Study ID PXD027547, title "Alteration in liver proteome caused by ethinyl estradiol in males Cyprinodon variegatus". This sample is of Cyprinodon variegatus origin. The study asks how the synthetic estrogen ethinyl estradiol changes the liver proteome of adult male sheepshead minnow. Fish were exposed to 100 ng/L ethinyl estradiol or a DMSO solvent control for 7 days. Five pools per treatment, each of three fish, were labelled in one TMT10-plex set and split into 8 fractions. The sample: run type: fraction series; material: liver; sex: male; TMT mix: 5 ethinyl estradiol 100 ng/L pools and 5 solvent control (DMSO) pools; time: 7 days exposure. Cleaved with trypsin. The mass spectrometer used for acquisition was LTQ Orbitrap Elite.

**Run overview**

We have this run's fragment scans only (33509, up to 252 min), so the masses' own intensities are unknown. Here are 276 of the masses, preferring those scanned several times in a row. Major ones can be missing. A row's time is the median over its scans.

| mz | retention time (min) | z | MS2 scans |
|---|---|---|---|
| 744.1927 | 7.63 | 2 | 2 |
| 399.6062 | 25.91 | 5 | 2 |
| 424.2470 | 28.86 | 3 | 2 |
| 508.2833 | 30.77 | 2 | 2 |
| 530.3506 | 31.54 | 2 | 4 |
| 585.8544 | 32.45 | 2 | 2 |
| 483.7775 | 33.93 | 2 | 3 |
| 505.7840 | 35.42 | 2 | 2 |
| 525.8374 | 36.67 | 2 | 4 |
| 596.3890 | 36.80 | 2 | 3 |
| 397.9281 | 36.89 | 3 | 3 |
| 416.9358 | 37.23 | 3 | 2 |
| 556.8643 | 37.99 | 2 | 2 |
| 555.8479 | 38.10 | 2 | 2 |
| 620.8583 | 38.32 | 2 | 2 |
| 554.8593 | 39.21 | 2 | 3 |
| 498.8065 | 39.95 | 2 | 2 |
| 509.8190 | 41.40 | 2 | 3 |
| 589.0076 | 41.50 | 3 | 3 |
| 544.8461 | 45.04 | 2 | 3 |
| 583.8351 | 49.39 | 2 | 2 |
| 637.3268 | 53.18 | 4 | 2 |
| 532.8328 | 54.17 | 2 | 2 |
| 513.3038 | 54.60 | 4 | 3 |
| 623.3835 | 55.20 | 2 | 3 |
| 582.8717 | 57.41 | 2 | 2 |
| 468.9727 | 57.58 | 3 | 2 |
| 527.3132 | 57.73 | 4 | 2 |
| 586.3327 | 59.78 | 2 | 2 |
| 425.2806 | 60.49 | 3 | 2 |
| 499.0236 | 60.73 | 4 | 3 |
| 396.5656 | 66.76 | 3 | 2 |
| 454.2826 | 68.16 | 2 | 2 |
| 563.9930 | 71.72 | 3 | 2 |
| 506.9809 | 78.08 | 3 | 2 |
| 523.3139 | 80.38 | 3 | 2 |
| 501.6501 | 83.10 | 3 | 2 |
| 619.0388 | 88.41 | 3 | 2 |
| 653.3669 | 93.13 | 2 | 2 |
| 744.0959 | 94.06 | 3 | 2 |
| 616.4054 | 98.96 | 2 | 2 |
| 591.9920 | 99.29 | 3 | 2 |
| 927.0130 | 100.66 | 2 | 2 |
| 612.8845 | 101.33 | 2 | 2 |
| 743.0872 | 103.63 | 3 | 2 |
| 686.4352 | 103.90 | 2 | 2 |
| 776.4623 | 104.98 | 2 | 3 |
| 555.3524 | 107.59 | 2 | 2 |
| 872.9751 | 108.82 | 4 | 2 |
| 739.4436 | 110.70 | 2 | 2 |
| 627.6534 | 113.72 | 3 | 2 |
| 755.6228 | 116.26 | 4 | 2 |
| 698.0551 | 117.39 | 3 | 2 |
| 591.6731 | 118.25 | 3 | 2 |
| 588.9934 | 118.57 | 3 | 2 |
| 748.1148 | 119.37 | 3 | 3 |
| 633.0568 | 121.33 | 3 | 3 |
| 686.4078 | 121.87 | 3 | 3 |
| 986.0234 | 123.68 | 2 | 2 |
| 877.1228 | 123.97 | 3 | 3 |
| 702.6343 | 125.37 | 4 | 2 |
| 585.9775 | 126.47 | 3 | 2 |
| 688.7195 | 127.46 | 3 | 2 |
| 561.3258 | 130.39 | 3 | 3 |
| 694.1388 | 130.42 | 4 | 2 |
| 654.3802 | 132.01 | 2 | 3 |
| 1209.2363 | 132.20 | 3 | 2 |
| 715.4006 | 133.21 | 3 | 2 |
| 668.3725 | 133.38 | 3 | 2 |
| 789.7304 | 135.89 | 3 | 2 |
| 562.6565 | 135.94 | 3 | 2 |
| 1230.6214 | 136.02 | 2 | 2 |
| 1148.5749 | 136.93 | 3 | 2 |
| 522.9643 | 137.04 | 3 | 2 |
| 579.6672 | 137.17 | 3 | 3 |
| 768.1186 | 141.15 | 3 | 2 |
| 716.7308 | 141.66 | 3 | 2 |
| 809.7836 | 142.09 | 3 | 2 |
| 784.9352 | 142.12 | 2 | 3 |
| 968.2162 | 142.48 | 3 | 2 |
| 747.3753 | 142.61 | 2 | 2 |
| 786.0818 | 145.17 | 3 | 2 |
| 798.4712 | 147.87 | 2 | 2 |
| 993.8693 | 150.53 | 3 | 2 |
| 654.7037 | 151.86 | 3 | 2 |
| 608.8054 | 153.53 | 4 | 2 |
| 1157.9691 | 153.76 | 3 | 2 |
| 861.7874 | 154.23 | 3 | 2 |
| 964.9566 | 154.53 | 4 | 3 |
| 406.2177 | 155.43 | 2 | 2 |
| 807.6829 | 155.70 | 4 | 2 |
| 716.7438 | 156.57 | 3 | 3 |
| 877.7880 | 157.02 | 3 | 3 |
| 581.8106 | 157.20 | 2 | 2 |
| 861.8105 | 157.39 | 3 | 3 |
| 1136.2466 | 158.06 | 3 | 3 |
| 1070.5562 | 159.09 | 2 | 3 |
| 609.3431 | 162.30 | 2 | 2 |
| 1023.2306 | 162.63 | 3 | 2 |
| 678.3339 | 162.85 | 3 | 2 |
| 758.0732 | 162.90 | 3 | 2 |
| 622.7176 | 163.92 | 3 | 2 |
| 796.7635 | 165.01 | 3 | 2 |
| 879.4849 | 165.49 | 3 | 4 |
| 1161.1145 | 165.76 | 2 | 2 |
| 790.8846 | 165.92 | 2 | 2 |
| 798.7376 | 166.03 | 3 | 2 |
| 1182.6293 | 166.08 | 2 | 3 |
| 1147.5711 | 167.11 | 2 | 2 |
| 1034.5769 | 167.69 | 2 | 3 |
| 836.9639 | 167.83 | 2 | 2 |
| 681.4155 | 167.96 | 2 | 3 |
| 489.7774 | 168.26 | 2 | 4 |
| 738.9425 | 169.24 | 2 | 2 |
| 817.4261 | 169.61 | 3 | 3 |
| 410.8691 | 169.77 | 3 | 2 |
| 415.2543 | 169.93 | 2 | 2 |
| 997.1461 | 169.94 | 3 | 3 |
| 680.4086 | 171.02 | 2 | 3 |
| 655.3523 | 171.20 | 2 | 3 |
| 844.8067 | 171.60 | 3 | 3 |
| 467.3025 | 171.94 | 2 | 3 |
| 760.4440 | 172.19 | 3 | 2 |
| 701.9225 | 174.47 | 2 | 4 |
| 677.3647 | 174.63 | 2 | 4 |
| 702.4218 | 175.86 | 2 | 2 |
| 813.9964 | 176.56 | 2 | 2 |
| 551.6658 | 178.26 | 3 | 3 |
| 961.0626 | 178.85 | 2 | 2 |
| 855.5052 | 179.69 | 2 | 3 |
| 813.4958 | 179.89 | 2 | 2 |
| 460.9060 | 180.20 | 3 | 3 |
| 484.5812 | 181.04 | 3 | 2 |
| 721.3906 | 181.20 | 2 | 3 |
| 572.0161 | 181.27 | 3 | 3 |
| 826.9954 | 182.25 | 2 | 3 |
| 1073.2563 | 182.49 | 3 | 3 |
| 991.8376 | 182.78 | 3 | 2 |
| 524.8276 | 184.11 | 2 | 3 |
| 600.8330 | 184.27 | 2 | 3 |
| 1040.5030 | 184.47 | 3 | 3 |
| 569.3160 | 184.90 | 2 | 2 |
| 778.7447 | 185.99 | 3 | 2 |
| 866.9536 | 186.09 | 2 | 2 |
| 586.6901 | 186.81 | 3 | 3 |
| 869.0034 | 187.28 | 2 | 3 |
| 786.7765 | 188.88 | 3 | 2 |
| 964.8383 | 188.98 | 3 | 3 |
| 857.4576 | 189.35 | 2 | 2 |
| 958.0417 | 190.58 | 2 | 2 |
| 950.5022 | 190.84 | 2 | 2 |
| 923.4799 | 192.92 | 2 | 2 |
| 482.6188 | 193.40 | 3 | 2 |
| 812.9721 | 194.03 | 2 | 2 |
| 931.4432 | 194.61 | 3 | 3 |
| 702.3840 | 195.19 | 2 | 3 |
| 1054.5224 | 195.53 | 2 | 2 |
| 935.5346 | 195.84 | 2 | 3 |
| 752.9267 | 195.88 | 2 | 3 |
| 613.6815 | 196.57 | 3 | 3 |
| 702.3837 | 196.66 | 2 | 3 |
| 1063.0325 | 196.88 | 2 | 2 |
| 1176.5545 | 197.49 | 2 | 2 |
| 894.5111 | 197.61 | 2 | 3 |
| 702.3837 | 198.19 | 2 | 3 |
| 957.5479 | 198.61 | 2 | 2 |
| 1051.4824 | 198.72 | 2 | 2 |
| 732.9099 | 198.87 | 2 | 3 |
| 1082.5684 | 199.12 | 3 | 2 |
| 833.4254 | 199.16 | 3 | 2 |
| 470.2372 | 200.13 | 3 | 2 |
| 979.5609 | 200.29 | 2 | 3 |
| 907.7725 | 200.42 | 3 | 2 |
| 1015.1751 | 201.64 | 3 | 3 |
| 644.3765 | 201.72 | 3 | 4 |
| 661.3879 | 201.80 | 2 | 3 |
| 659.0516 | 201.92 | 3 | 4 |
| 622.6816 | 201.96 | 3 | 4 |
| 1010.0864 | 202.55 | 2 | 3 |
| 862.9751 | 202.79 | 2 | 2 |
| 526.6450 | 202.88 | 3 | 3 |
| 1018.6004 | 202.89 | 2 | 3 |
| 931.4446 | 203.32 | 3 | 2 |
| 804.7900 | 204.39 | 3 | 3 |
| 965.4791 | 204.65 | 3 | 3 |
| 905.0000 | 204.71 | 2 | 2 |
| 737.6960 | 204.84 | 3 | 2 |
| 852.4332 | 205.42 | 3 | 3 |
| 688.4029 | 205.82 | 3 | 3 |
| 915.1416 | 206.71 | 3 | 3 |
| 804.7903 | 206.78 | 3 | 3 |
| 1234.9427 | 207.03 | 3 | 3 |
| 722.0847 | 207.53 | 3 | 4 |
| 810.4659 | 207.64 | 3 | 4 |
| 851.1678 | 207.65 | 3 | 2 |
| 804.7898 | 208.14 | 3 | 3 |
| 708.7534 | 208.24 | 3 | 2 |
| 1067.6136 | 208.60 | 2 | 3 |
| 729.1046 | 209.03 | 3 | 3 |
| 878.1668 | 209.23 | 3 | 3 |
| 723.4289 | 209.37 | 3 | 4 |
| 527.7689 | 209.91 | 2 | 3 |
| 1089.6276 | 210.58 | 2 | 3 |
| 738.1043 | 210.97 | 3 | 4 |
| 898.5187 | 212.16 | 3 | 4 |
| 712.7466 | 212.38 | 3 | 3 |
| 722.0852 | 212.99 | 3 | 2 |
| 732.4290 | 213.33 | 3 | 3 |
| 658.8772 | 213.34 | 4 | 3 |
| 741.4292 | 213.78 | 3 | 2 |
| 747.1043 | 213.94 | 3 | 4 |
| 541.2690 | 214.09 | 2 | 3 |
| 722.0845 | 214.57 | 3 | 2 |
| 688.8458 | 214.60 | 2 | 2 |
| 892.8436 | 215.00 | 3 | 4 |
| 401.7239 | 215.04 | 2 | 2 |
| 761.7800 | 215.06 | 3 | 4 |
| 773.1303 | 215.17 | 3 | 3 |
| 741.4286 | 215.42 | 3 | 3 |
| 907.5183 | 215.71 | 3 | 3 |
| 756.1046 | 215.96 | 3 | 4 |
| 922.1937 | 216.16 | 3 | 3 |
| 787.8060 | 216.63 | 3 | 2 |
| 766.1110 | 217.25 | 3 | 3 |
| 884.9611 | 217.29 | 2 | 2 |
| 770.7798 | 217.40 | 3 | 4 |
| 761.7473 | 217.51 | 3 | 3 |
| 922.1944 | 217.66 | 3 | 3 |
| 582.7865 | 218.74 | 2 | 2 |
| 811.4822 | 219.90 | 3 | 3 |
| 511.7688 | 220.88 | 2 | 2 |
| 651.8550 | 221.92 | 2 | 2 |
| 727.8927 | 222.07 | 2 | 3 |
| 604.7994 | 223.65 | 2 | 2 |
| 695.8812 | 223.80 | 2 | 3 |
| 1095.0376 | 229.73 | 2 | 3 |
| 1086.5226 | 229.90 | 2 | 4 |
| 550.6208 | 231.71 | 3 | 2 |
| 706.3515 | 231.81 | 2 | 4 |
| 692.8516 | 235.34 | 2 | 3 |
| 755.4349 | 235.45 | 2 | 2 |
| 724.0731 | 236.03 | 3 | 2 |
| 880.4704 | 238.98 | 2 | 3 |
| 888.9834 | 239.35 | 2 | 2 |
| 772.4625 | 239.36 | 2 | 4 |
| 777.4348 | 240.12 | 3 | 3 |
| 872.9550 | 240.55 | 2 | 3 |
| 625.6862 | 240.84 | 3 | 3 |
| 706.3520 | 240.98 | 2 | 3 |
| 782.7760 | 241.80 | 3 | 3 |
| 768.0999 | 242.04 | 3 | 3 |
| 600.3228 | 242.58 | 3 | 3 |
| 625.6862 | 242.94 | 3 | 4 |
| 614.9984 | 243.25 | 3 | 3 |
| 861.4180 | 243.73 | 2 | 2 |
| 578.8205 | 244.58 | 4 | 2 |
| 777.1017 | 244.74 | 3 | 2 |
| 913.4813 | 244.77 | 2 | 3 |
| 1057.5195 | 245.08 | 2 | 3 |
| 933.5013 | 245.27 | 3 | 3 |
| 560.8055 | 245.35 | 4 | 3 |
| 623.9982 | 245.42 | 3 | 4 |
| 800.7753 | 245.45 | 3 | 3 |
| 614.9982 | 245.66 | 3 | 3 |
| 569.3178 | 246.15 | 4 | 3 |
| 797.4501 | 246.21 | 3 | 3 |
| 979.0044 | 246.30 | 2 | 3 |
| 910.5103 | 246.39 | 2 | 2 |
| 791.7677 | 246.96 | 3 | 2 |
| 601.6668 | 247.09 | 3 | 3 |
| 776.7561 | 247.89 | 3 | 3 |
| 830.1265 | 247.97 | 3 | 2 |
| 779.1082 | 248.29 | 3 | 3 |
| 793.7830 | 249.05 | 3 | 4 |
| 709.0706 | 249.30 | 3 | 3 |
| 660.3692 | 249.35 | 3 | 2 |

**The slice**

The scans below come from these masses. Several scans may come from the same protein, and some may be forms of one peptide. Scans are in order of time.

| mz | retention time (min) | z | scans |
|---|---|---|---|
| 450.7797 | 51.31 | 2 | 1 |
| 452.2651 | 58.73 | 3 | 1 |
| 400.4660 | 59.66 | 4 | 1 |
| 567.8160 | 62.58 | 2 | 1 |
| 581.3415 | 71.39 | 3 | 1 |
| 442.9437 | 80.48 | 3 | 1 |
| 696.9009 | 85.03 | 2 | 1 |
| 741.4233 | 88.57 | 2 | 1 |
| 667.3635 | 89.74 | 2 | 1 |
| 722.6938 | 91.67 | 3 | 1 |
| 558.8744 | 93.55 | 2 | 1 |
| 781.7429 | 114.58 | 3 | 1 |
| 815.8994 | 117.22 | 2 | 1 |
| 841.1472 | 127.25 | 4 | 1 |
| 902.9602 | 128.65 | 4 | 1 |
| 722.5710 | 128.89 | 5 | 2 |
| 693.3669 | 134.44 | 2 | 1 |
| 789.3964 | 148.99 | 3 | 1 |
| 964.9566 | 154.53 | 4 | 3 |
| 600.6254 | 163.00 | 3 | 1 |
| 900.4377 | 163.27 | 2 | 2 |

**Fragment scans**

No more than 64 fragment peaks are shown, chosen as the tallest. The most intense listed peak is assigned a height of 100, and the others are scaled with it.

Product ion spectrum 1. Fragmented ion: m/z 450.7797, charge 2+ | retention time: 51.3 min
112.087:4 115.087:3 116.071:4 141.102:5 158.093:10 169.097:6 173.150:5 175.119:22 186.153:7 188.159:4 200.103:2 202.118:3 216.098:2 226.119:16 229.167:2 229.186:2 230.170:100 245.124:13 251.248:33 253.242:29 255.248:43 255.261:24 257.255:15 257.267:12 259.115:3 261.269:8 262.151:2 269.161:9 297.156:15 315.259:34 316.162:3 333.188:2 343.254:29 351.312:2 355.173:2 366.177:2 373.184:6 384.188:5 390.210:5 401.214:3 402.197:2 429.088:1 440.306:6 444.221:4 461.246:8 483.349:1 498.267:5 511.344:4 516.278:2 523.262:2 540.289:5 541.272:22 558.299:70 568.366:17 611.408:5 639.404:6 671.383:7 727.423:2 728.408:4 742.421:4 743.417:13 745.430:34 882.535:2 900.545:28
Best candidate: (tmt)-IPAGASR
Match confidence: 0.98
Protein: Putative hydroxypyruvate isomerase (A0A3Q2DPR6)
Peak assignments: y1 +R (175.119), y2 +S (262.151), y3 +A (333.188), y4 +G (390.210), y5 +A (461.246), y6 +P (558.299), b1 +(tmt)-I (343.254), b2 +P (440.306), b3 +A (511.344), b4 +G (568.366), b5 +A (639.404), y1-NH3 (158.093), y2-NH3 (245.124), y3-NH3 (316.162), y4-NH3 (373.184), y5-NH3 (444.221), y6-H2O (540.289), y6-NH3 (541.272), a1 (315.259), a3 (483.349), a5 (611.408), prec (900.545), internal-AGA (200.103), internal-GAS (216.098), internal-PAG (226.119), internal-PAGA (297.156), internal-PAGAS (384.188), imm R-NH3 (112.087), tag ion (230.170)

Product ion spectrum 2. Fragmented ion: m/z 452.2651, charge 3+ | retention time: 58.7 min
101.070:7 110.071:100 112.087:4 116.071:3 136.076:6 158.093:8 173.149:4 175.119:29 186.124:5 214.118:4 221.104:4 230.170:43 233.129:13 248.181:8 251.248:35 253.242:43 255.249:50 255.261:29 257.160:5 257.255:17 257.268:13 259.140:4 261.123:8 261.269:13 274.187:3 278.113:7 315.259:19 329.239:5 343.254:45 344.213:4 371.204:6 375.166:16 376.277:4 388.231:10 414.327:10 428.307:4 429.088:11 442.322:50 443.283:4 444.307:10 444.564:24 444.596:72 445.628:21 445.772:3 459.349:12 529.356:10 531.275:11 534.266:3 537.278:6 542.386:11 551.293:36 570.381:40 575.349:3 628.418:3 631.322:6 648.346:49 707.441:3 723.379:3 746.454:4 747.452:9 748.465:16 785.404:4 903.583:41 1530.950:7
Best candidate: (tmt)-LVQHPYNVR
Match confidence: 0.99
Protein: Synaptophysin-like protein 1 (A0A3Q2E4W1)
Peak assignments: y1 +R (175.119), y2 +V (274.187), y3 +N (388.231), y4 +Y (551.293), y5 +P (648.346), y6 +H (785.404), b1 +(tmt)-L (343.254), b2 +V (442.322), b3 +Q (570.381), b4 +H (707.441), y1-NH3 (158.093), y2-NH3 (257.160), y3-NH3 (371.204), y4-NH3 (534.266), y5-NH3 (631.322), a1 (315.259), a2 (414.327), a3 (542.386), internal-NV-CO (186.124), internal-NV (214.118), internal-PY-CO (233.129), internal-PY (261.123), internal-YN (278.113), internal-PYN (375.166), imm Q (101.070), imm H (110.071), imm R-NH3 (112.087), imm Y (136.076), tag ion (230.170)

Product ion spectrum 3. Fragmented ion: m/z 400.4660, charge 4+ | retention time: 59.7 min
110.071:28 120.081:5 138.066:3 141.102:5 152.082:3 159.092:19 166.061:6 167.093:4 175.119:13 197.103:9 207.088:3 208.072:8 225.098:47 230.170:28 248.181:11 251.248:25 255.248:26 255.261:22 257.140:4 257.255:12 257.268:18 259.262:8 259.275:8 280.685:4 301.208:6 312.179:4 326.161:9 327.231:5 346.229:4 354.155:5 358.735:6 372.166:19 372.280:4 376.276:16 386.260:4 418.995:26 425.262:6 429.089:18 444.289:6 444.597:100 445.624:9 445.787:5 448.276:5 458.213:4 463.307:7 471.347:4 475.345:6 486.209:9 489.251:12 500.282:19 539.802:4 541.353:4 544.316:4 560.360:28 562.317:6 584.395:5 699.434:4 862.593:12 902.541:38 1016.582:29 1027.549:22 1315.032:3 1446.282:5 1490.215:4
Best candidate: SHFNPNWRPSK(tmt)
Match confidence: 0.99
Protein: Homogentisate 1,2-dioxygenase (A0A3Q2CKA6)
Peak assignments: y1 +K(tmt) (376.276), y2 +S (463.307), y3 +P (560.360), y3 2+ (280.685), y4 2+ +R (358.735), y5 +W (902.541), y6 +N (1016.582), b2 +SH (225.098), b3 +F (372.166), b4 +N (486.209), y4-NH3 (699.434), y6-NH3 2+ (500.282), b2-H2O (207.088), b3-H2O (354.155), a2 (197.103), a4 (458.213), imm H (110.071), imm F (120.081), imm W (159.092), tag ion (230.170)

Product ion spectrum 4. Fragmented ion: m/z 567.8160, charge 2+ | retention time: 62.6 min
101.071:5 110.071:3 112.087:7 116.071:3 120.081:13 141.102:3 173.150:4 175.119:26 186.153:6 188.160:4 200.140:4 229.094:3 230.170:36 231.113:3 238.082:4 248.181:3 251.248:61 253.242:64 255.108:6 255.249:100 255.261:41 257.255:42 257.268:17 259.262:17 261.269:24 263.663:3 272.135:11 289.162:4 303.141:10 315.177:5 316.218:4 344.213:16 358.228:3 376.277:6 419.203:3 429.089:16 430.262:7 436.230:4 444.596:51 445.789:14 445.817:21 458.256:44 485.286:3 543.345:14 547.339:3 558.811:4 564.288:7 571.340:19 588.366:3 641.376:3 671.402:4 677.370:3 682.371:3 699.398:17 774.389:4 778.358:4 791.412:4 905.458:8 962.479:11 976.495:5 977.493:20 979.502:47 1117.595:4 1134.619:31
Best candidate: (tmt)-NNIQFNR
Match confidence: 0.99
Protein: Methylcrotonoyl-CoA carboxylase subunit alpha, mitochondrial (A0A3Q2GJS0)
Peak assignments: y1 +R (175.119), y2 +N (289.162), y3 +F (436.230), y4 +Q (564.288), y5 +I (677.370), y6 +N (791.412), b1 +(tmt)-N (344.213), b2 +N (458.256), b3 +I (571.340), b4 +Q (699.398), y2-NH3 (272.135), y3-NH3 (419.203), y6-NH3 (774.389), b4-NH3 (682.371), a1 (316.218), a2 (430.262), a3 (543.345), a4 (671.402), prec-H2O 2+ (558.811), prec (1134.619), imm Q (101.071), imm R-NH3 (112.087), imm F (120.081), tag ion (230.170)

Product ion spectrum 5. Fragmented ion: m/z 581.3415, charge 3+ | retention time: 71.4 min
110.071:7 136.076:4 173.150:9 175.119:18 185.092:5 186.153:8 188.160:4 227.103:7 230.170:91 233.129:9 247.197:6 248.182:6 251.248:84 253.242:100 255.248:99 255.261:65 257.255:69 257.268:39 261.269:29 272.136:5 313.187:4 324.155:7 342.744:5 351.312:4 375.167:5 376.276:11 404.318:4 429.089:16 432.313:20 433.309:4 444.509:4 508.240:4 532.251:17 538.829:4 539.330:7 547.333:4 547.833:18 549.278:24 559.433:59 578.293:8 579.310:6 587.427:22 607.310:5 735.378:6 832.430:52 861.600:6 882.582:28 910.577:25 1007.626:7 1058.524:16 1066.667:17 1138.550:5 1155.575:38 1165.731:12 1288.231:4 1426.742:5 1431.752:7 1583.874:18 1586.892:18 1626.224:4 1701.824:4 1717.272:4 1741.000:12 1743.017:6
Best candidate: (tmt)-K(tmt)PPEPSVPYNR
Match confidence: 0.99
Protein: Non-muscle caldesmon-like (A0A3Q2EEK0)
Peak assignments: y1 +R (175.119), y4 +PYN (549.278), y6 +SV (735.378), y7 +P (832.430), y9 +PE (1058.524), y10 +P (1155.575), y10 2+ (578.293), b1 +(tmt)-K(tmt) (587.427), b2 2+ +P (342.744), b4 +PE (910.577), b5 +P (1007.626), b6 2+ +S (547.833), y2-NH3 (272.136), y4-NH3 (532.251), y10-NH3 (1138.550), b6-H2O 2+ (538.829), a1 (559.433), a4 (882.582), internal-PPE (324.155), internal-PYN (375.167), internal-PPEPS (508.240), internal-PPEPSV (607.310), imm Y (136.076), tag ion (230.170)

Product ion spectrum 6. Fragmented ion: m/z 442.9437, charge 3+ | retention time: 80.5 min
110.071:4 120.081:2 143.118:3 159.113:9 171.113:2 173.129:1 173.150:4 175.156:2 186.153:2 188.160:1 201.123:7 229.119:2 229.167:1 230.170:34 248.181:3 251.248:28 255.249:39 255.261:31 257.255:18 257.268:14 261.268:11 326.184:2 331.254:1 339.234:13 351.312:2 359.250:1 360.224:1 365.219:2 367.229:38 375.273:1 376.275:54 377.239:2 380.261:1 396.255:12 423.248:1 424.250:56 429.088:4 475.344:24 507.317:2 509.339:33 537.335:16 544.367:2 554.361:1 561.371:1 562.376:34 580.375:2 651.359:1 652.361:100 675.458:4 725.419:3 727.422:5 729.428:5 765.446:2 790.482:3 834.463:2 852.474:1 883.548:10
Best candidate: (tmt)-HGLDLSVK(tmt)
Match confidence: 0.99
Protein: Putative hydroxypyruvate isomerase (A0A3Q2DPR6)
Peak assignments: y1 +K(tmt) (376.275), y2 +V (475.344), y3 +S (562.376), y4 +L (675.458), y5 +D (790.482), b1 +(tmt)-H (367.229), b2 +G (424.250), b3 +L (537.335), b4 +D (652.361), b5 +L (765.446), b6 +S (852.474), y1-NH3 (359.250), y3-H2O (544.367), b6-H2O (834.463), a1 (339.234), a2 (396.255), a3 (509.339), internal-GL-CO (143.118), internal-GL (171.113), internal-LS-CO (173.129), internal-LS (201.123), internal-LD (229.119), imm H (110.071), tag ion (230.170)

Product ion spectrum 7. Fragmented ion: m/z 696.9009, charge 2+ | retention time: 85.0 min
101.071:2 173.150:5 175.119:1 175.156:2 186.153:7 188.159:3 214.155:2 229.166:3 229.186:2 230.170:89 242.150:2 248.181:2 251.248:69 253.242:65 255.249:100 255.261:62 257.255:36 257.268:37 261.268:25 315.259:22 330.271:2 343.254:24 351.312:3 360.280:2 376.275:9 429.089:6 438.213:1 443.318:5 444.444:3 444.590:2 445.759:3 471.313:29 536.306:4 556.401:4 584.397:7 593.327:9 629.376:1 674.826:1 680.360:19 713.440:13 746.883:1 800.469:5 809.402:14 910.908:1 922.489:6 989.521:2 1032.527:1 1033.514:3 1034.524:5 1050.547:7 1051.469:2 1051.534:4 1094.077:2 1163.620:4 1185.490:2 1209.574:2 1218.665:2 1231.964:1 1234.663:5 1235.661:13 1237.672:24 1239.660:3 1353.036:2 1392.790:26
Best candidate: (tmt)-LQLTTERM(ox)R
Match confidence: 0.90
Protein: Cullin-5 (A0A3Q2CP57)
Peak assignments: y1 +R (175.119), y6 (809.402), y7 +L (922.489), y8 +Q (1050.547), b1 +(tmt)-L (343.254), b2 +Q (471.313), b3 +L (584.397), b8 (1218.665), y8-H2O (1032.527), y8-NH3 (1033.514), a1 (315.259), a2 (443.318), a3 (556.401), prec (1392.790), imm Q (101.071), tag ion (230.170)

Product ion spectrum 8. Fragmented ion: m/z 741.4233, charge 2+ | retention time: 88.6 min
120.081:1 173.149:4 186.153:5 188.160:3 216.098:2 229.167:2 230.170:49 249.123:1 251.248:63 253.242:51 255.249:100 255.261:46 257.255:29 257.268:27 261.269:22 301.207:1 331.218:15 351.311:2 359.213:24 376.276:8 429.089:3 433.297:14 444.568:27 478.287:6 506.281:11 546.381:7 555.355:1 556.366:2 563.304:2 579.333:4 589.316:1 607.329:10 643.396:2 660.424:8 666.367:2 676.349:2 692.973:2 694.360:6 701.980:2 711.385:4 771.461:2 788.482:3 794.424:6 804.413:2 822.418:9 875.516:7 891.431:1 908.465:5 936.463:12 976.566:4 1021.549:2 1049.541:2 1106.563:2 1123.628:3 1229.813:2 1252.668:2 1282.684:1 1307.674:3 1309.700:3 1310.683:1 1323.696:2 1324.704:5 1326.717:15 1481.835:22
Best candidate: (tmt)-EFTSQNLGK(tmt)
Match confidence: 0.99
Protein: Eukaryotic translation initiation factor 3 subunit H (EIF3H, A0A3Q2EHE6)
Peak assignments: y1 +K(tmt) (376.276), y2 +G (433.297), y3 +L (546.381), y4 +N (660.424), y5 +Q (788.482), y6 +S (875.516), y7 +T (976.566), y8 +F (1123.628), b1 +(tmt)-E (359.213), b2 +F (506.281), b3 +T (607.329), b4 +S (694.360), b5 +Q (822.418), b6 +N (936.463), b7 +L (1049.541), b8 +G (1106.563), y4-NH3 (643.396), y5-NH3 (771.461), b3-H2O (589.316), b4-H2O (676.349), b5-H2O (804.413), a1 (331.218), a2 (478.287), a3 (579.333), a4 (666.367), a5 (794.424), a6 (908.465), a7 (1021.549), prec (1481.835), imm F (120.081), tag ion (230.170)

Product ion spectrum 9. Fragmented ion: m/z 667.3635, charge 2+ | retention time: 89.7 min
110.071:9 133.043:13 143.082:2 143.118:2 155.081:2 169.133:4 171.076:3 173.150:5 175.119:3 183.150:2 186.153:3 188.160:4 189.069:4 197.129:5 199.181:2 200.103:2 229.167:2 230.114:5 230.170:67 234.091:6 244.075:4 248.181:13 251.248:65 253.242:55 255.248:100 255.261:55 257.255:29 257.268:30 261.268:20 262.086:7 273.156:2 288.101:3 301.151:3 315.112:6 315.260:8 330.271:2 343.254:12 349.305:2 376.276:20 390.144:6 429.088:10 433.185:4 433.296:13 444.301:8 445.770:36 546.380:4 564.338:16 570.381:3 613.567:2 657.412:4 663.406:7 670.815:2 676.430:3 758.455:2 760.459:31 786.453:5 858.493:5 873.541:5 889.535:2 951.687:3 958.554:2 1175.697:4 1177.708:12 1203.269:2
Best candidate: C(cam)TAGALPVMGK(tmt)
Match confidence: 0.99
Protein: Synaptophysin-like protein 1 (A0A3Q2E4W1)
Peak assignments: y1 +K(tmt) (376.276), y2 +G (433.296), y3 +M (564.338), y4 +V (663.406), y5 +P (760.459), y6 +L (873.541), b2 +C(cam)T (262.086), b4 +AG (390.144), b2-H2O (244.075), b3-H2O (315.112), a1 (133.043), a2 (234.091), tag ion (230.170)

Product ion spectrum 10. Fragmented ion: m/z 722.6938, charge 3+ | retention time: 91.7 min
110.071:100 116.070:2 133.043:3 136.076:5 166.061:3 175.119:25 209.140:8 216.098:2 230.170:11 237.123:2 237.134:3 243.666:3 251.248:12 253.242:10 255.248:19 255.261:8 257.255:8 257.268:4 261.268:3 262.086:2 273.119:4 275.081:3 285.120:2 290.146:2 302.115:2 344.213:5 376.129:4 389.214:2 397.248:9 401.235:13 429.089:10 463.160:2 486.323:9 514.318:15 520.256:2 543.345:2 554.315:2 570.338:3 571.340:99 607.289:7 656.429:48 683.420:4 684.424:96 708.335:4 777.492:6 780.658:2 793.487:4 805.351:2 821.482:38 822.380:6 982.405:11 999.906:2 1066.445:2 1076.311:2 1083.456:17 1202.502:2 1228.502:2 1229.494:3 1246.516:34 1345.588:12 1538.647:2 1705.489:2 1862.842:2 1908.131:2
Best candidate: (tmt)-NGIGIHVYTC(cam)NTSMVDR
Match confidence: 0.99
Protein: Homogentisate 1,2-dioxygenase (A0A3Q2CKA6)
Peak assignments: y1 +R (175.119), y2 +D (290.146), y3 +V (389.214), y4 +M (520.256), y5 +S (607.289), y6 +T (708.335), y7 +N (822.380), y8 +C(cam) (982.405), y9 +T (1083.456), y10 +Y (1246.516), y11 +V (1345.588), b1 +(tmt)-N (344.213), b2 +G (401.235), b3 +I (514.318), b4 +G (571.340), b5 +I (684.424), b6 +H (821.482), y2-NH3 (273.119), y7-NH3 (805.351), y10-H2O (1228.502), y10-NH3 (1229.494), b4-NH3 (554.315), a3 (486.323), a4 (543.345), a5 (656.429), a6 (793.487), internal-HV-CO (209.140), internal-NT (216.098), internal-HV (237.134), internal-TC(cam) (262.086), internal-C(cam)N (275.081), internal-TC(cam)N (376.129), internal-C(cam)NTS (463.160), imm H (110.071), imm C(cam) (133.043), imm Y (136.076), tag ion (230.170)

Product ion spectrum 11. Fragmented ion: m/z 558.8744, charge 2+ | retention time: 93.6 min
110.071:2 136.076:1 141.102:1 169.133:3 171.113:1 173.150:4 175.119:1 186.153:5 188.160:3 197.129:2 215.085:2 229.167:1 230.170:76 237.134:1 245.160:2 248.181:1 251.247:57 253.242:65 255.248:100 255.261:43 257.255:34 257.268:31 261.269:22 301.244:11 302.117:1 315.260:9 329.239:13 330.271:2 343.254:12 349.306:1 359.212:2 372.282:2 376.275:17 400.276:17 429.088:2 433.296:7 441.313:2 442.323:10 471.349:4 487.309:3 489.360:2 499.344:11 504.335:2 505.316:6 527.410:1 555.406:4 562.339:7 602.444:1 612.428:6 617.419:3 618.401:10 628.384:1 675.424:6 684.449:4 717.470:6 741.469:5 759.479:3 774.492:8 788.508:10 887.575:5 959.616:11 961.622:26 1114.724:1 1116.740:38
Best candidate: unassigned

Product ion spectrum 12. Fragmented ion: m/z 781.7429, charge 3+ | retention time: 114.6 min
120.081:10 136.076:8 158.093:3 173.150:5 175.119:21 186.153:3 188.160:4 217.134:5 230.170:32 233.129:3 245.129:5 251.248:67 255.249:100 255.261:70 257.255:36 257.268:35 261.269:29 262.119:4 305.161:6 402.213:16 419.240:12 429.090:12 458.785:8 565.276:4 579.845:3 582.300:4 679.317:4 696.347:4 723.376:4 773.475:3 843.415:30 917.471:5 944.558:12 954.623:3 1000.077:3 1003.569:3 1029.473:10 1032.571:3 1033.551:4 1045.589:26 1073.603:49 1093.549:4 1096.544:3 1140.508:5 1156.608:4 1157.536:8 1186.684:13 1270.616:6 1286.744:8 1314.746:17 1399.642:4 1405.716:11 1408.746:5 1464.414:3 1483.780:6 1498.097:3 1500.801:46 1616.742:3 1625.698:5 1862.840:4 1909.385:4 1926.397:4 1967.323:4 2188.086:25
Best candidate: (tmt)-GGK(tmt)NEEIQADFNYPFR
Match confidence: 0.99
Protein: Synaptophysin-like protein 1 (A0A3Q2E4W1)
Peak assignments: y1 +R (175.119), y3 +PF (419.240), y4 +Y (582.300), y5 +N (696.347), y6 +F (843.415), y8 +AD (1029.473), y9 +Q (1157.536), y10 +I (1270.616), b5 (944.558), b6 +E (1073.603), b7 +I (1186.684), b8 +Q (1314.746), b10 +AD (1500.801), y1-NH3 (158.093), y2-NH3 (305.161), y3-NH3 (402.213), y4-NH3 (565.276), y5-NH3 (679.317), y9-NH3 (1140.508), y13-NH3 (1625.698), b10-NH3 (1483.780), a8 (1286.744), imm F (120.081), imm Y (136.076), tag ion (230.170)

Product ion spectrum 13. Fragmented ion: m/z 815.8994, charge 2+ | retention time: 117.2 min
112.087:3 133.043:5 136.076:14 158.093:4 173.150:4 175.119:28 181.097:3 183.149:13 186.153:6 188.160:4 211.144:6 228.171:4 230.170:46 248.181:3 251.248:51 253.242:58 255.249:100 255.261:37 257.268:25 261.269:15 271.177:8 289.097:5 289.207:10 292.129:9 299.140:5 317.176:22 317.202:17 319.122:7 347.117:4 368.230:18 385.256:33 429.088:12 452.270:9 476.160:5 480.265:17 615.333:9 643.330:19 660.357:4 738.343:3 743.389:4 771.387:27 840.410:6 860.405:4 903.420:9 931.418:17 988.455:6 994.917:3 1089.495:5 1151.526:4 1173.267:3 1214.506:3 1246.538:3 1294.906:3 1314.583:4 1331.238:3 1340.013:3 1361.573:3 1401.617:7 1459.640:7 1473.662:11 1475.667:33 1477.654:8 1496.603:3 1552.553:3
Best candidate: (tmt)-SYYQC(cam)WEPLR
Match confidence: 0.99
Protein: Homogentisate 1,2-dioxygenase (A0A3Q2CKA6)
Peak assignments: y1 +R (175.119), y3 +PL (385.256), y6 +C(cam)WE (860.405), y8 +YQ (1151.526), y9 +Y (1314.583), b1 +(tmt)-S (317.202), b2 +Y (480.265), b3 +Y (643.330), b4 +Q (771.387), b5 +C(cam) (931.418), b7 +WE (1246.538), y1-NH3 (158.093), y2-NH3 (271.177), y3-NH3 (368.230), a1 (289.207), a2 (452.270), a3 (615.333), a4 (743.389), a5 (903.420), internal-C(cam)WE (476.160), imm R-NH3 (112.087), imm C(cam) (133.043), imm Y (136.076), tag ion (230.170)

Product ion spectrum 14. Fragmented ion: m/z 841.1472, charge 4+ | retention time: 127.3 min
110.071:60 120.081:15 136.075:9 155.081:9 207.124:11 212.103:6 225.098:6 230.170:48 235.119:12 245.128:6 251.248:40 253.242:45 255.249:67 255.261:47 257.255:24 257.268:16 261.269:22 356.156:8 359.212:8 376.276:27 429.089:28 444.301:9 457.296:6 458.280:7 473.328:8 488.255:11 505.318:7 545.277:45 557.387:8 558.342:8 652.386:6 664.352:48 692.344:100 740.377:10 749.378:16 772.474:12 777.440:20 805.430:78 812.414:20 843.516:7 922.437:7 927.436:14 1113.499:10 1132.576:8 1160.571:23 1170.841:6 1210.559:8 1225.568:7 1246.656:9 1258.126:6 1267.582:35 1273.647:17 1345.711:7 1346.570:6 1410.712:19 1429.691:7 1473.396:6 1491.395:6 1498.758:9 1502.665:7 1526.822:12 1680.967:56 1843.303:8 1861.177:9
Best candidate: (tmt)-EEGFLPGGGSLHSMMTPHGPDADC(cam)FEK(tmt)
Match confidence: 0.99
Protein: Homogentisate 1,2-dioxygenase (A0A3Q2CKA6)
Peak assignments: y1 +K(tmt) (376.276), y2 +E (505.318), y3 +F (652.386), y4 +C(cam) (812.414), y5 +D (927.436), y7 +DA (1113.499), y8 +P (1210.559), y9 +G (1267.582), b1 +(tmt)-E (359.212), b2 +E (488.255), b3 +G (545.277), b4 +F (692.344), b5 +L (805.430), b10 (1160.571), b11 +L (1273.647), b12 +H (1410.712), b13 2+ +S (749.378), b13-H2O 2+ (740.377), a4 (664.352), a10 (1132.576), internal-PG (155.081), internal-PH-CO (207.124), internal-PGG (212.103), internal-HS (225.098), internal-PH (235.119), internal-PGGGS (356.156), imm H (110.071), imm F (120.081), tag ion (230.170)

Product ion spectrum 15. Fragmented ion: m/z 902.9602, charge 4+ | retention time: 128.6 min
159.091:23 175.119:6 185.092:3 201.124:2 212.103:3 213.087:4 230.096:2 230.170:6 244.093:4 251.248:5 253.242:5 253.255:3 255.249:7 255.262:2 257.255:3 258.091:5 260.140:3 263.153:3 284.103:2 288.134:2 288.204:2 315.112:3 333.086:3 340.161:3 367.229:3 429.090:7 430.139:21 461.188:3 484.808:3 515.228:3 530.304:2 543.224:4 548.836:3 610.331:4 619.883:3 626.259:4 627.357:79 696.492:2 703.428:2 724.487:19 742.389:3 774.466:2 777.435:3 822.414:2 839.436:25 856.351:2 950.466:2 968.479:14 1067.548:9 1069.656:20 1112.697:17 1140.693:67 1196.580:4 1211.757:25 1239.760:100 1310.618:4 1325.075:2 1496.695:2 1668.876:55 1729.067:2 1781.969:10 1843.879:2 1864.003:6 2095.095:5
Best candidate: (tmt)-HK(tmt)PFTAVPC(cam)GDLTETWNEVEPDPNQLR
Match confidence: 0.99
Protein: Homogentisate 1,2-dioxygenase (A0A3Q2CKA6)
Peak assignments: y1 +R (175.119), y2 +L (288.204), y4 +NQ (530.304), y5 +P (627.357), y6 +D (742.389), y7 +P (839.436), y8 +E (968.479), y9 +V (1067.548), y10 +E (1196.580), b1 +(tmt)-H (367.229), b2 +K(tmt) (724.487), b4 2+ +PF (484.808), b5 +T (1069.656), b6 +A (1140.693), b7 +V (1239.760), b10 2+ +PC(cam)G (777.435), b12 +DL (1781.969), y5-NH3 (610.331), y7-NH3 (822.414), y8-H2O (950.466), b15-H2O (2095.095), a2 (696.492), a6 (1112.697), internal-PD-CO (185.092), internal-PN (212.103), internal-PD (213.087), internal-PC(cam)-CO (230.096), internal-NE (244.093), internal-PC(cam) (258.091), internal-TW-CO (260.140), internal-TW (288.134), internal-PC(cam)G (315.112), internal-C(cam)GD (333.086), internal-PNQ (340.161), internal-PC(cam)GD (430.139), internal-PC(cam)GDL (543.224), internal-K(tmt)PFT (703.428), imm W (159.091), tag ion (230.170)

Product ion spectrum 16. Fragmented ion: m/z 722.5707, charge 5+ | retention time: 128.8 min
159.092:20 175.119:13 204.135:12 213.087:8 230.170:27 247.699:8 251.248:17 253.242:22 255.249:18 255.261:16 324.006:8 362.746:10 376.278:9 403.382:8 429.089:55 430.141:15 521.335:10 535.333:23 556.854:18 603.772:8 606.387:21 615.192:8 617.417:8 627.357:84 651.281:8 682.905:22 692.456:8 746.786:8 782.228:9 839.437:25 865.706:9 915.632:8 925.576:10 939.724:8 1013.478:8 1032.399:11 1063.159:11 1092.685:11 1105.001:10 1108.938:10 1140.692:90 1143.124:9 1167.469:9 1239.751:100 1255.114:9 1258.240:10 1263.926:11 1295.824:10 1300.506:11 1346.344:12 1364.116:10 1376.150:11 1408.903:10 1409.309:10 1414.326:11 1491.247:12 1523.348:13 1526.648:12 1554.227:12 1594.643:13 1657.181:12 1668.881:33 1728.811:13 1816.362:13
Same neutral mass as scan 15, in a different charge state and at about the same time. Shared peaks include that scan's b6, b7, y1, y5 and y7.
Best candidate: (tmt)-HK(tmt)PFTAVPC(cam)GDLTETWNEVEPDPNQLR
Match confidence: 0.90
Protein: Homogentisate 1,2-dioxygenase (A0A3Q2CKA6)
Peak assignments: y1 +R (175.119), y5 (627.357), y7 +PD (839.437), b2 2+ +(tmt)-HK(tmt) (362.746), b5 2+ +PFT (535.333), b6 +A (1140.692), b7 +V (1239.751), b11 (1668.881), internal-PC(cam)GD (430.141), imm W (159.092), tag ion (230.170)

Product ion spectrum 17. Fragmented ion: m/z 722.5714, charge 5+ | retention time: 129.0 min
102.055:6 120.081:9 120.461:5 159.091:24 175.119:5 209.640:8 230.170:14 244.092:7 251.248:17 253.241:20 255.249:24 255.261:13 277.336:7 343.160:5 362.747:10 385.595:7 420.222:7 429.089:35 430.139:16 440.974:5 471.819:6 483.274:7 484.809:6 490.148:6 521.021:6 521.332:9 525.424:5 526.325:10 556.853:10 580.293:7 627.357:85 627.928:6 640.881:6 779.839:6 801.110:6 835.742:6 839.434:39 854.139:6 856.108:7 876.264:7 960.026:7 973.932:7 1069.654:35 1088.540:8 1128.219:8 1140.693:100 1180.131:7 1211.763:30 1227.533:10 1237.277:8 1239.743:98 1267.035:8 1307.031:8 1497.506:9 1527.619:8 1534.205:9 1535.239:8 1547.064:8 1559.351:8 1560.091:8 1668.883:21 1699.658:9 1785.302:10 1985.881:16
Same precursor as scan 16 and at about the same time. Shared peaks include that scan's b2 2+, b6, b11, y1, y5 and y7.
Best candidate: (tmt)-HK(tmt)PFTAVPC(cam)GDLTETWNEVEPDPNQLR
Match confidence: 0.90
Protein: Homogentisate 1,2-dioxygenase (A0A3Q2CKA6)
Peak assignments: y1 +R (175.119), y5 (627.357), y7 +PD (839.434), y7 2+ (420.222), b2 2+ +(tmt)-HK(tmt) (362.747), b4 2+ +PF (484.809), b5 +T (1069.654), b6 +A (1140.693), b11 (1668.883), b5-H2O 2+ (526.325), internal-NE (244.092), internal-NEV (343.160), internal-PC(cam)GD (430.139), imm E (102.055), imm F (120.081), imm W (159.091), tag ion (230.170)

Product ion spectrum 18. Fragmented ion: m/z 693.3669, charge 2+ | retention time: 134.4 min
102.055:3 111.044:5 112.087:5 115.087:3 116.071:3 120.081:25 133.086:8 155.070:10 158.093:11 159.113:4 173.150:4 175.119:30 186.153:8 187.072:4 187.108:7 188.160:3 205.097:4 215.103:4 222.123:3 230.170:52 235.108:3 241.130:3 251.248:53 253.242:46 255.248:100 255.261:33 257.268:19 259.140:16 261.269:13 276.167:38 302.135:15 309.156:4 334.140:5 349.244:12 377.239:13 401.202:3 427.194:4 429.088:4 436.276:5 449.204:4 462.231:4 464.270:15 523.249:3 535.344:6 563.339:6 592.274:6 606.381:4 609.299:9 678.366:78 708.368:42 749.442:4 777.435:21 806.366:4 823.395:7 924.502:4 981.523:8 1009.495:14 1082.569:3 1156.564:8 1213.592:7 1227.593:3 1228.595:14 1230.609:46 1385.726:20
Best candidate: (tmt)-FSVDVFGETR
Match confidence: 0.99
Protein: Homogentisate 1,2-dioxygenase (A0A3Q2CKA6)
Peak assignments: y1 +R (175.119), y2 +T (276.167), y4 +GE (462.231), y5 +F (609.299), y6 +V (708.368), y7 +D (823.395), y9 +SV (1009.495), b1 +(tmt)-F (377.239), b2 +S (464.270), b3 +V (563.339), b4 +D (678.366), b5 +V (777.435), b6 +F (924.502), b7 +G (981.523), y1-NH3 (158.093), y2-NH3 (259.140), y5-NH3 (592.274), y7-NH3 (806.366), a1 (349.244), a2 (436.276), a3 (535.344), a5 (749.442), prec (1385.726), internal-SV-CO (159.113), internal-GE (187.072), internal-SV (187.108), internal-FG (205.097), internal-VD (215.103), internal-SVD (302.135), internal-FGE (334.140), internal-SVDV (401.202), imm E (102.055), imm R-NH3 (112.087), imm F (120.081), tag ion (230.170)

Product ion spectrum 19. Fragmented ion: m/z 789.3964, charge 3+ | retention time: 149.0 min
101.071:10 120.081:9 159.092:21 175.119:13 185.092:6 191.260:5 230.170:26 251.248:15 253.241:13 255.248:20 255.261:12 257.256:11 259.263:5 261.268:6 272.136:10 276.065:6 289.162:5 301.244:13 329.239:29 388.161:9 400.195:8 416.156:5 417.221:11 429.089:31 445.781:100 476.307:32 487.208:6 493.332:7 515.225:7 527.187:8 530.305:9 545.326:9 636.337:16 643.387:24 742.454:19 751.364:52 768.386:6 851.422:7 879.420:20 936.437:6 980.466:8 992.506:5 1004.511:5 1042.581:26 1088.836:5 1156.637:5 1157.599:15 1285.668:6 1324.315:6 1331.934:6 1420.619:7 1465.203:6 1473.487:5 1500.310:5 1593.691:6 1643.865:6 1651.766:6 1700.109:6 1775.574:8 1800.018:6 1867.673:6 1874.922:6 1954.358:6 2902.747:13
Best candidate: (tmt)-VFC(cam)DQTTQN(deam)GGWVLIQNR
Match confidence: 0.90
Protein: Fibrinogen beta chain (A0A3Q2G4W3)
Peak assignments: y1 +R (175.119), y2 +N (289.162), y3 +Q (417.221), y4 +I (530.305), y5 +L (643.387), y6 +V (742.454), y9 +GGW (1042.581), y10 +N(deam) (1157.599), y11 +Q (1285.668), b1 +(tmt)-V (329.239), b2 +F (476.307), b3 +C(cam) (636.337), b4 +D (751.364), b5 +Q (879.420), b6 +T (980.466), y2-NH3 (272.136), y3-NH3 (400.195), b11-H2O (1420.619), a1 (301.244), a5 (851.422), internal-C(cam)D (276.065), internal-N(deam)GGW (416.156), imm Q (101.071), imm F (120.081), imm W (159.092), tag ion (230.170)

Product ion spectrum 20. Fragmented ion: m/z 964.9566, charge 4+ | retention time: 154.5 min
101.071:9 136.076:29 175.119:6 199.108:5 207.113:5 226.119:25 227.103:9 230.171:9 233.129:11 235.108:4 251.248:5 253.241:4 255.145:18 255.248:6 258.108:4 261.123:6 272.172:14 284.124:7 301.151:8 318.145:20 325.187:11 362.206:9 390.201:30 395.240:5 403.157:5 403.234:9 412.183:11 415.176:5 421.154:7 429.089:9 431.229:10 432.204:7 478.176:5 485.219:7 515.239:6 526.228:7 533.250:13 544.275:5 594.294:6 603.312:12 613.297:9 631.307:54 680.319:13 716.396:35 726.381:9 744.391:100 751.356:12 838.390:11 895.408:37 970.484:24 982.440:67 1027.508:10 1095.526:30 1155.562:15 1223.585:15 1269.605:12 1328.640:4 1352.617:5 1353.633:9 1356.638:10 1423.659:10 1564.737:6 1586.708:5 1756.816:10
Best candidate: (tmt)-C(cam)PGSLPEGQNSPQVC(cam)PYGLYAEQLSGSAFTC(cam)PR
Match confidence: 0.99
Protein: Homogentisate 1,2-dioxygenase (A0A3Q2CKA6)
Peak assignments: y1 +R (175.119), y2 +P (272.172), y3 +C(cam) (432.204), y4 +T (533.250), y5 +F (680.319), y6 +A (751.356), y7 +S (838.390), y8 +G (895.408), y9 +S (982.440), y10 +L (1095.526), y11 +Q (1223.585), y12 +E (1352.617), y13 +A (1423.659), y16 +GLY (1756.816), b1 +(tmt)-C(cam) (390.201), b3 +PG (544.275), b4 +S (631.307), b5 +L (744.391), b7 +PE (970.484), b8 +G (1027.508), b9 +Q (1155.562), b10 +N (1269.605), b11 +S (1356.638), y2-NH3 (255.145), y3-NH3 (415.176), y4-H2O (515.239), b4-H2O (613.297), b5-H2O (726.381), b13-NH3 (1564.737), a1 (362.206), a4 (603.312), a5 (716.396), a11 (1328.640), internal-PE-CO (199.108), internal-YA-CO (207.113), internal-PQ (226.119), internal-PE (227.103), internal-PY-CO (233.129), internal-YA (235.108), internal-EQ (258.108), internal-PY (261.123), internal-PEG (284.124), internal-PYG (318.145), internal-PQV (325.187), internal-PEGQ (412.183), internal-C(cam)PY (421.154), internal-PYGL (431.229), internal-C(cam)PYG (478.176), internal-PQVC(cam) (485.219), internal-PEGQN (526.228), internal-PYGLY (594.294), imm Q (101.071), imm Y (136.076), tag ion (230.171)

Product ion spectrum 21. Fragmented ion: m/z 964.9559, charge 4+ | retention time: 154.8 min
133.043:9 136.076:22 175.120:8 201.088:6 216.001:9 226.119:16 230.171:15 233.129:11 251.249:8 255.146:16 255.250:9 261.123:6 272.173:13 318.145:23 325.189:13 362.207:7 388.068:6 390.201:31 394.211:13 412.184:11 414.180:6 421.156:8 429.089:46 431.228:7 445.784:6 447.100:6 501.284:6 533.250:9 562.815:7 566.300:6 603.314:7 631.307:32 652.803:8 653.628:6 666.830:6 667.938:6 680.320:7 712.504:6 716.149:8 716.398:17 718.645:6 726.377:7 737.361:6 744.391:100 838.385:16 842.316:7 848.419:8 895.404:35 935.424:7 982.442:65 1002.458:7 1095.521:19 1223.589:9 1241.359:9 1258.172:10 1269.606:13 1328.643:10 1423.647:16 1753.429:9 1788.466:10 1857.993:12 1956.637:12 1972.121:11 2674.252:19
Same precursor as scan 20 and at about the same time. The peaks in common include scan 20's y4, y5, y7, y8, y9, y10, y11 and y13.
Best candidate: (tmt)-C(cam)PGSLPEGQNSPQVC(cam)PYGLYAEQLSGSAFTC(cam)PR
Match confidence: 0.90
Protein: Homogentisate 1,2-dioxygenase (A0A3Q2CKA6)
Peak assignments: y1 +R (175.120), y2 +P (272.173), y4 +TC(cam) (533.250), y5 +F (680.320), y7 +SA (838.385), y8 +G (895.404), y9 +S (982.442), y10 +L (1095.521), y11 +Q (1223.589), y13 +AE (1423.647), b1 +(tmt)-C(cam) (390.201), b4 +PGS (631.307), b5 +L (744.391), b10 (1269.606), y2-NH3 (255.146), b5-H2O (726.377), a1 (362.207), a4 (603.314), a5 (716.398), internal-AE (201.088), internal-PQ (226.119), internal-PY-CO (233.129), internal-PY (261.123), internal-PYG (318.145), internal-PQV (325.189), internal-PEGQ (412.184), internal-C(cam)PY (421.156), internal-PYGL (431.228), imm C(cam) (133.043), imm Y (136.076), tag ion (230.171)

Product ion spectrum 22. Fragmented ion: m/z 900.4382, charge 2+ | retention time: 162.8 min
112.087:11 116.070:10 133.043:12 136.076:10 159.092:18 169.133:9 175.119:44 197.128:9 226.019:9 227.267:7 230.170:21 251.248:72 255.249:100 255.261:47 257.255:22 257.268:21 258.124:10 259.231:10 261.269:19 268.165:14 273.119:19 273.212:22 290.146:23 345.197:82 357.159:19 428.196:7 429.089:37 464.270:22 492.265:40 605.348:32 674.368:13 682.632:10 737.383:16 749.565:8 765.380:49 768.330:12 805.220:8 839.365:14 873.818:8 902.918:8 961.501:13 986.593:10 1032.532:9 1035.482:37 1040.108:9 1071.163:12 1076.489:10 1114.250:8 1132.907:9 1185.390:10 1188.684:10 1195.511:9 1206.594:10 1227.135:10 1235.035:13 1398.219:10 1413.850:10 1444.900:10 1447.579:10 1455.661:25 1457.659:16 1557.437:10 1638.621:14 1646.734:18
Best candidate: (tmt)-DFLC(cam)PVAWYEDR
Match confidence: 0.99
Protein: Homogentisate 1,2-dioxygenase (A0A3Q2CKA6)
Peak assignments: y1 +R (175.119), y2 +D (290.146), y5 +WYE (768.330), y6 +A (839.365), y8 +PV (1035.482), y9 +C(cam) (1195.511), y11 +FL (1455.661), b1 +(tmt)-D (345.197), b2 +F (492.265), b3 +L (605.348), b4 +C(cam) (765.380), b6 +PV (961.501), b7 +A (1032.532), y2-NH3 (273.119), a2 (464.270), a4 (737.383), internal-PVA (268.165), internal-C(cam)PV (357.159), internal-C(cam)PVA (428.196), imm R-NH3 (112.087), imm C(cam) (133.043), imm Y (136.076), imm W (159.092), tag ion (230.170)

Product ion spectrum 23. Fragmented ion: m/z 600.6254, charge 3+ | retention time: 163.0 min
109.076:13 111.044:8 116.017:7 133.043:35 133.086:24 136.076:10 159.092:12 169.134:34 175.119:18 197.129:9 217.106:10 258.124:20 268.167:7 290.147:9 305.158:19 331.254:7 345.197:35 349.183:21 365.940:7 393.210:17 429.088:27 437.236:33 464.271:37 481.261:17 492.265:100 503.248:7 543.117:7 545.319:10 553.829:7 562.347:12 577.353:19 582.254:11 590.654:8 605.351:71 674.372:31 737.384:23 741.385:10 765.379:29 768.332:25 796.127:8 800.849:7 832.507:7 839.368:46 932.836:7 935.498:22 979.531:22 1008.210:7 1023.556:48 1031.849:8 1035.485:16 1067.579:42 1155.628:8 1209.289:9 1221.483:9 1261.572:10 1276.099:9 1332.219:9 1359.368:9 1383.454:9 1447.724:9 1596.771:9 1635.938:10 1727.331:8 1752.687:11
The same neutral mass as scan 22, in a different charge state and at about the same time. Shared peaks include that scan's b2, b3, b4, y1, y2, y5, y6 and y8.
Best candidate: (tmt)-DFLC(cam)PVAWYEDR
Match confidence: 0.99
Protein: Homogentisate 1,2-dioxygenase (A0A3Q2CKA6)
Peak assignments: y1 +R (175.119), y2 +D (290.147), y4 +YE (582.254), y5 +W (768.332), y6 +A (839.368), y8 +PV (1035.485), b1 +(tmt)-D (345.197), b2 +F (492.265), b3 +L (605.351), b4 +C(cam) (765.379), a2 (464.271), a3 (577.353), a4 (737.384), internal-PVA (268.167), imm C(cam) (133.043), imm Y (136.076), imm W (159.092)

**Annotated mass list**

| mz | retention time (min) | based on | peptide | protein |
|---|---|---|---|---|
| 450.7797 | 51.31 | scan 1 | (tmt)-IPAGASR | Putative hydroxypyruvate isomerase (A0A3Q2DPR6) |
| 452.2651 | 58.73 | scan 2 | (tmt)-LVQHPYNVR | Synaptophysin-like protein 1 (A0A3Q2E4W1) |
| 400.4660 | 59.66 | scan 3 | SHFNPNWRPSK(tmt) | Homogentisate 1,2-dioxygenase (A0A3Q2CKA6) |
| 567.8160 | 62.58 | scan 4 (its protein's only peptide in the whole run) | (tmt)-NNIQFNR | Methylcrotonoyl-CoA carboxylase subunit alpha, mitochondrial (A0A3Q2GJS0) (rests on one peptide) |
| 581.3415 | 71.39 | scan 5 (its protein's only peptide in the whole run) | (tmt)-K(tmt)PPEPSVPYNR | Non-muscle caldesmon-like (A0A3Q2EEK0) (rests on one peptide) |
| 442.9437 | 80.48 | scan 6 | (tmt)-HGLDLSVK(tmt) | Putative hydroxypyruvate isomerase (A0A3Q2DPR6) |
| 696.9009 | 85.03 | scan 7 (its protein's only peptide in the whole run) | (tmt)-LQLTTERM(ox)R | Cullin-5 (A0A3Q2CP57) (rests on one peptide) |
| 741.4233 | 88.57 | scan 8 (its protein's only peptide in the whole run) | (tmt)-EFTSQNLGK(tmt) | EIF3H (rests on one peptide) |
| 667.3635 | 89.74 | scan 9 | C(cam)TAGALPVMGK(tmt) | Synaptophysin-like protein 1 (A0A3Q2E4W1) |
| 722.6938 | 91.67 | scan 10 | (tmt)-NGIGIHVYTC(cam)NTSMVDR | Homogentisate 1,2-dioxygenase (A0A3Q2CKA6) |
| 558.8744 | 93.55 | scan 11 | no label | - |
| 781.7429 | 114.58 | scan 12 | (tmt)-GGK(tmt)NEEIQADFNYPFR | Synaptophysin-like protein 1 (A0A3Q2E4W1) |
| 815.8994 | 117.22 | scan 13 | (tmt)-SYYQC(cam)WEPLR | Homogentisate 1,2-dioxygenase (A0A3Q2CKA6) |
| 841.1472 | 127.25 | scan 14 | (tmt)-EEGFLPGGGSLHSMMTPHGPDADC(cam)FEK(tmt) | Homogentisate 1,2-dioxygenase (A0A3Q2CKA6) |
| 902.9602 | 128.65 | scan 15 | (tmt)-HK(tmt)PFTAVPC(cam)GDLTETWNEVEPDPNQLR | Homogentisate 1,2-dioxygenase (A0A3Q2CKA6) |
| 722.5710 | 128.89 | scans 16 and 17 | (tmt)-HK(tmt)PFTAVPC(cam)GDLTETWNEVEPDPNQLR | Homogentisate 1,2-dioxygenase (A0A3Q2CKA6) |
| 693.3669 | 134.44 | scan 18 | (tmt)-FSVDVFGETR | Homogentisate 1,2-dioxygenase (A0A3Q2CKA6) |
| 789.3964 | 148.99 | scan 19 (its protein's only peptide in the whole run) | (tmt)-VFC(cam)DQTTQN(deam)GGWVLIQNR | Fibrinogen beta chain (A0A3Q2G4W3) (rests on one peptide) |
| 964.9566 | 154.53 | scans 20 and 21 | (tmt)-C(cam)PGSLPEGQNSPQVC(cam)PYGLYAEQLSGSAFTC(cam)PR | Homogentisate 1,2-dioxygenase (A0A3Q2CKA6) |
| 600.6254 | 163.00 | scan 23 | (tmt)-DFLC(cam)PVAWYEDR | Homogentisate 1,2-dioxygenase (A0A3Q2CKA6) |
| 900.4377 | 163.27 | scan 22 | (tmt)-DFLC(cam)PVAWYEDR | Homogentisate 1,2-dioxygenase (A0A3Q2CKA6) |

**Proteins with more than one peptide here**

- Scans 1 and 6: 2 peptides of Putative hydroxypyruvate isomerase (A0A3Q2DPR6). These scans cover residues 88-95 and 112-118 of its 269 residues.
- Scans 2, 9 and 12: 3 peptides of Synaptophysin-like protein 1 (A0A3Q2E4W1). These scans cover residues 57-81 and 188-198 of its 242 residues.
- Scans 3, 10, 13, 14, 15, 16, 17, 18, 20, 21, 22 and 23: 8 peptides of Homogentisate 1,2-dioxygenase (A0A3Q2CKA6). These scans cover residues 21-53, 70-96, 129-145, 188-197, 226-237, 354-380 and 422-442 of its 443 residues.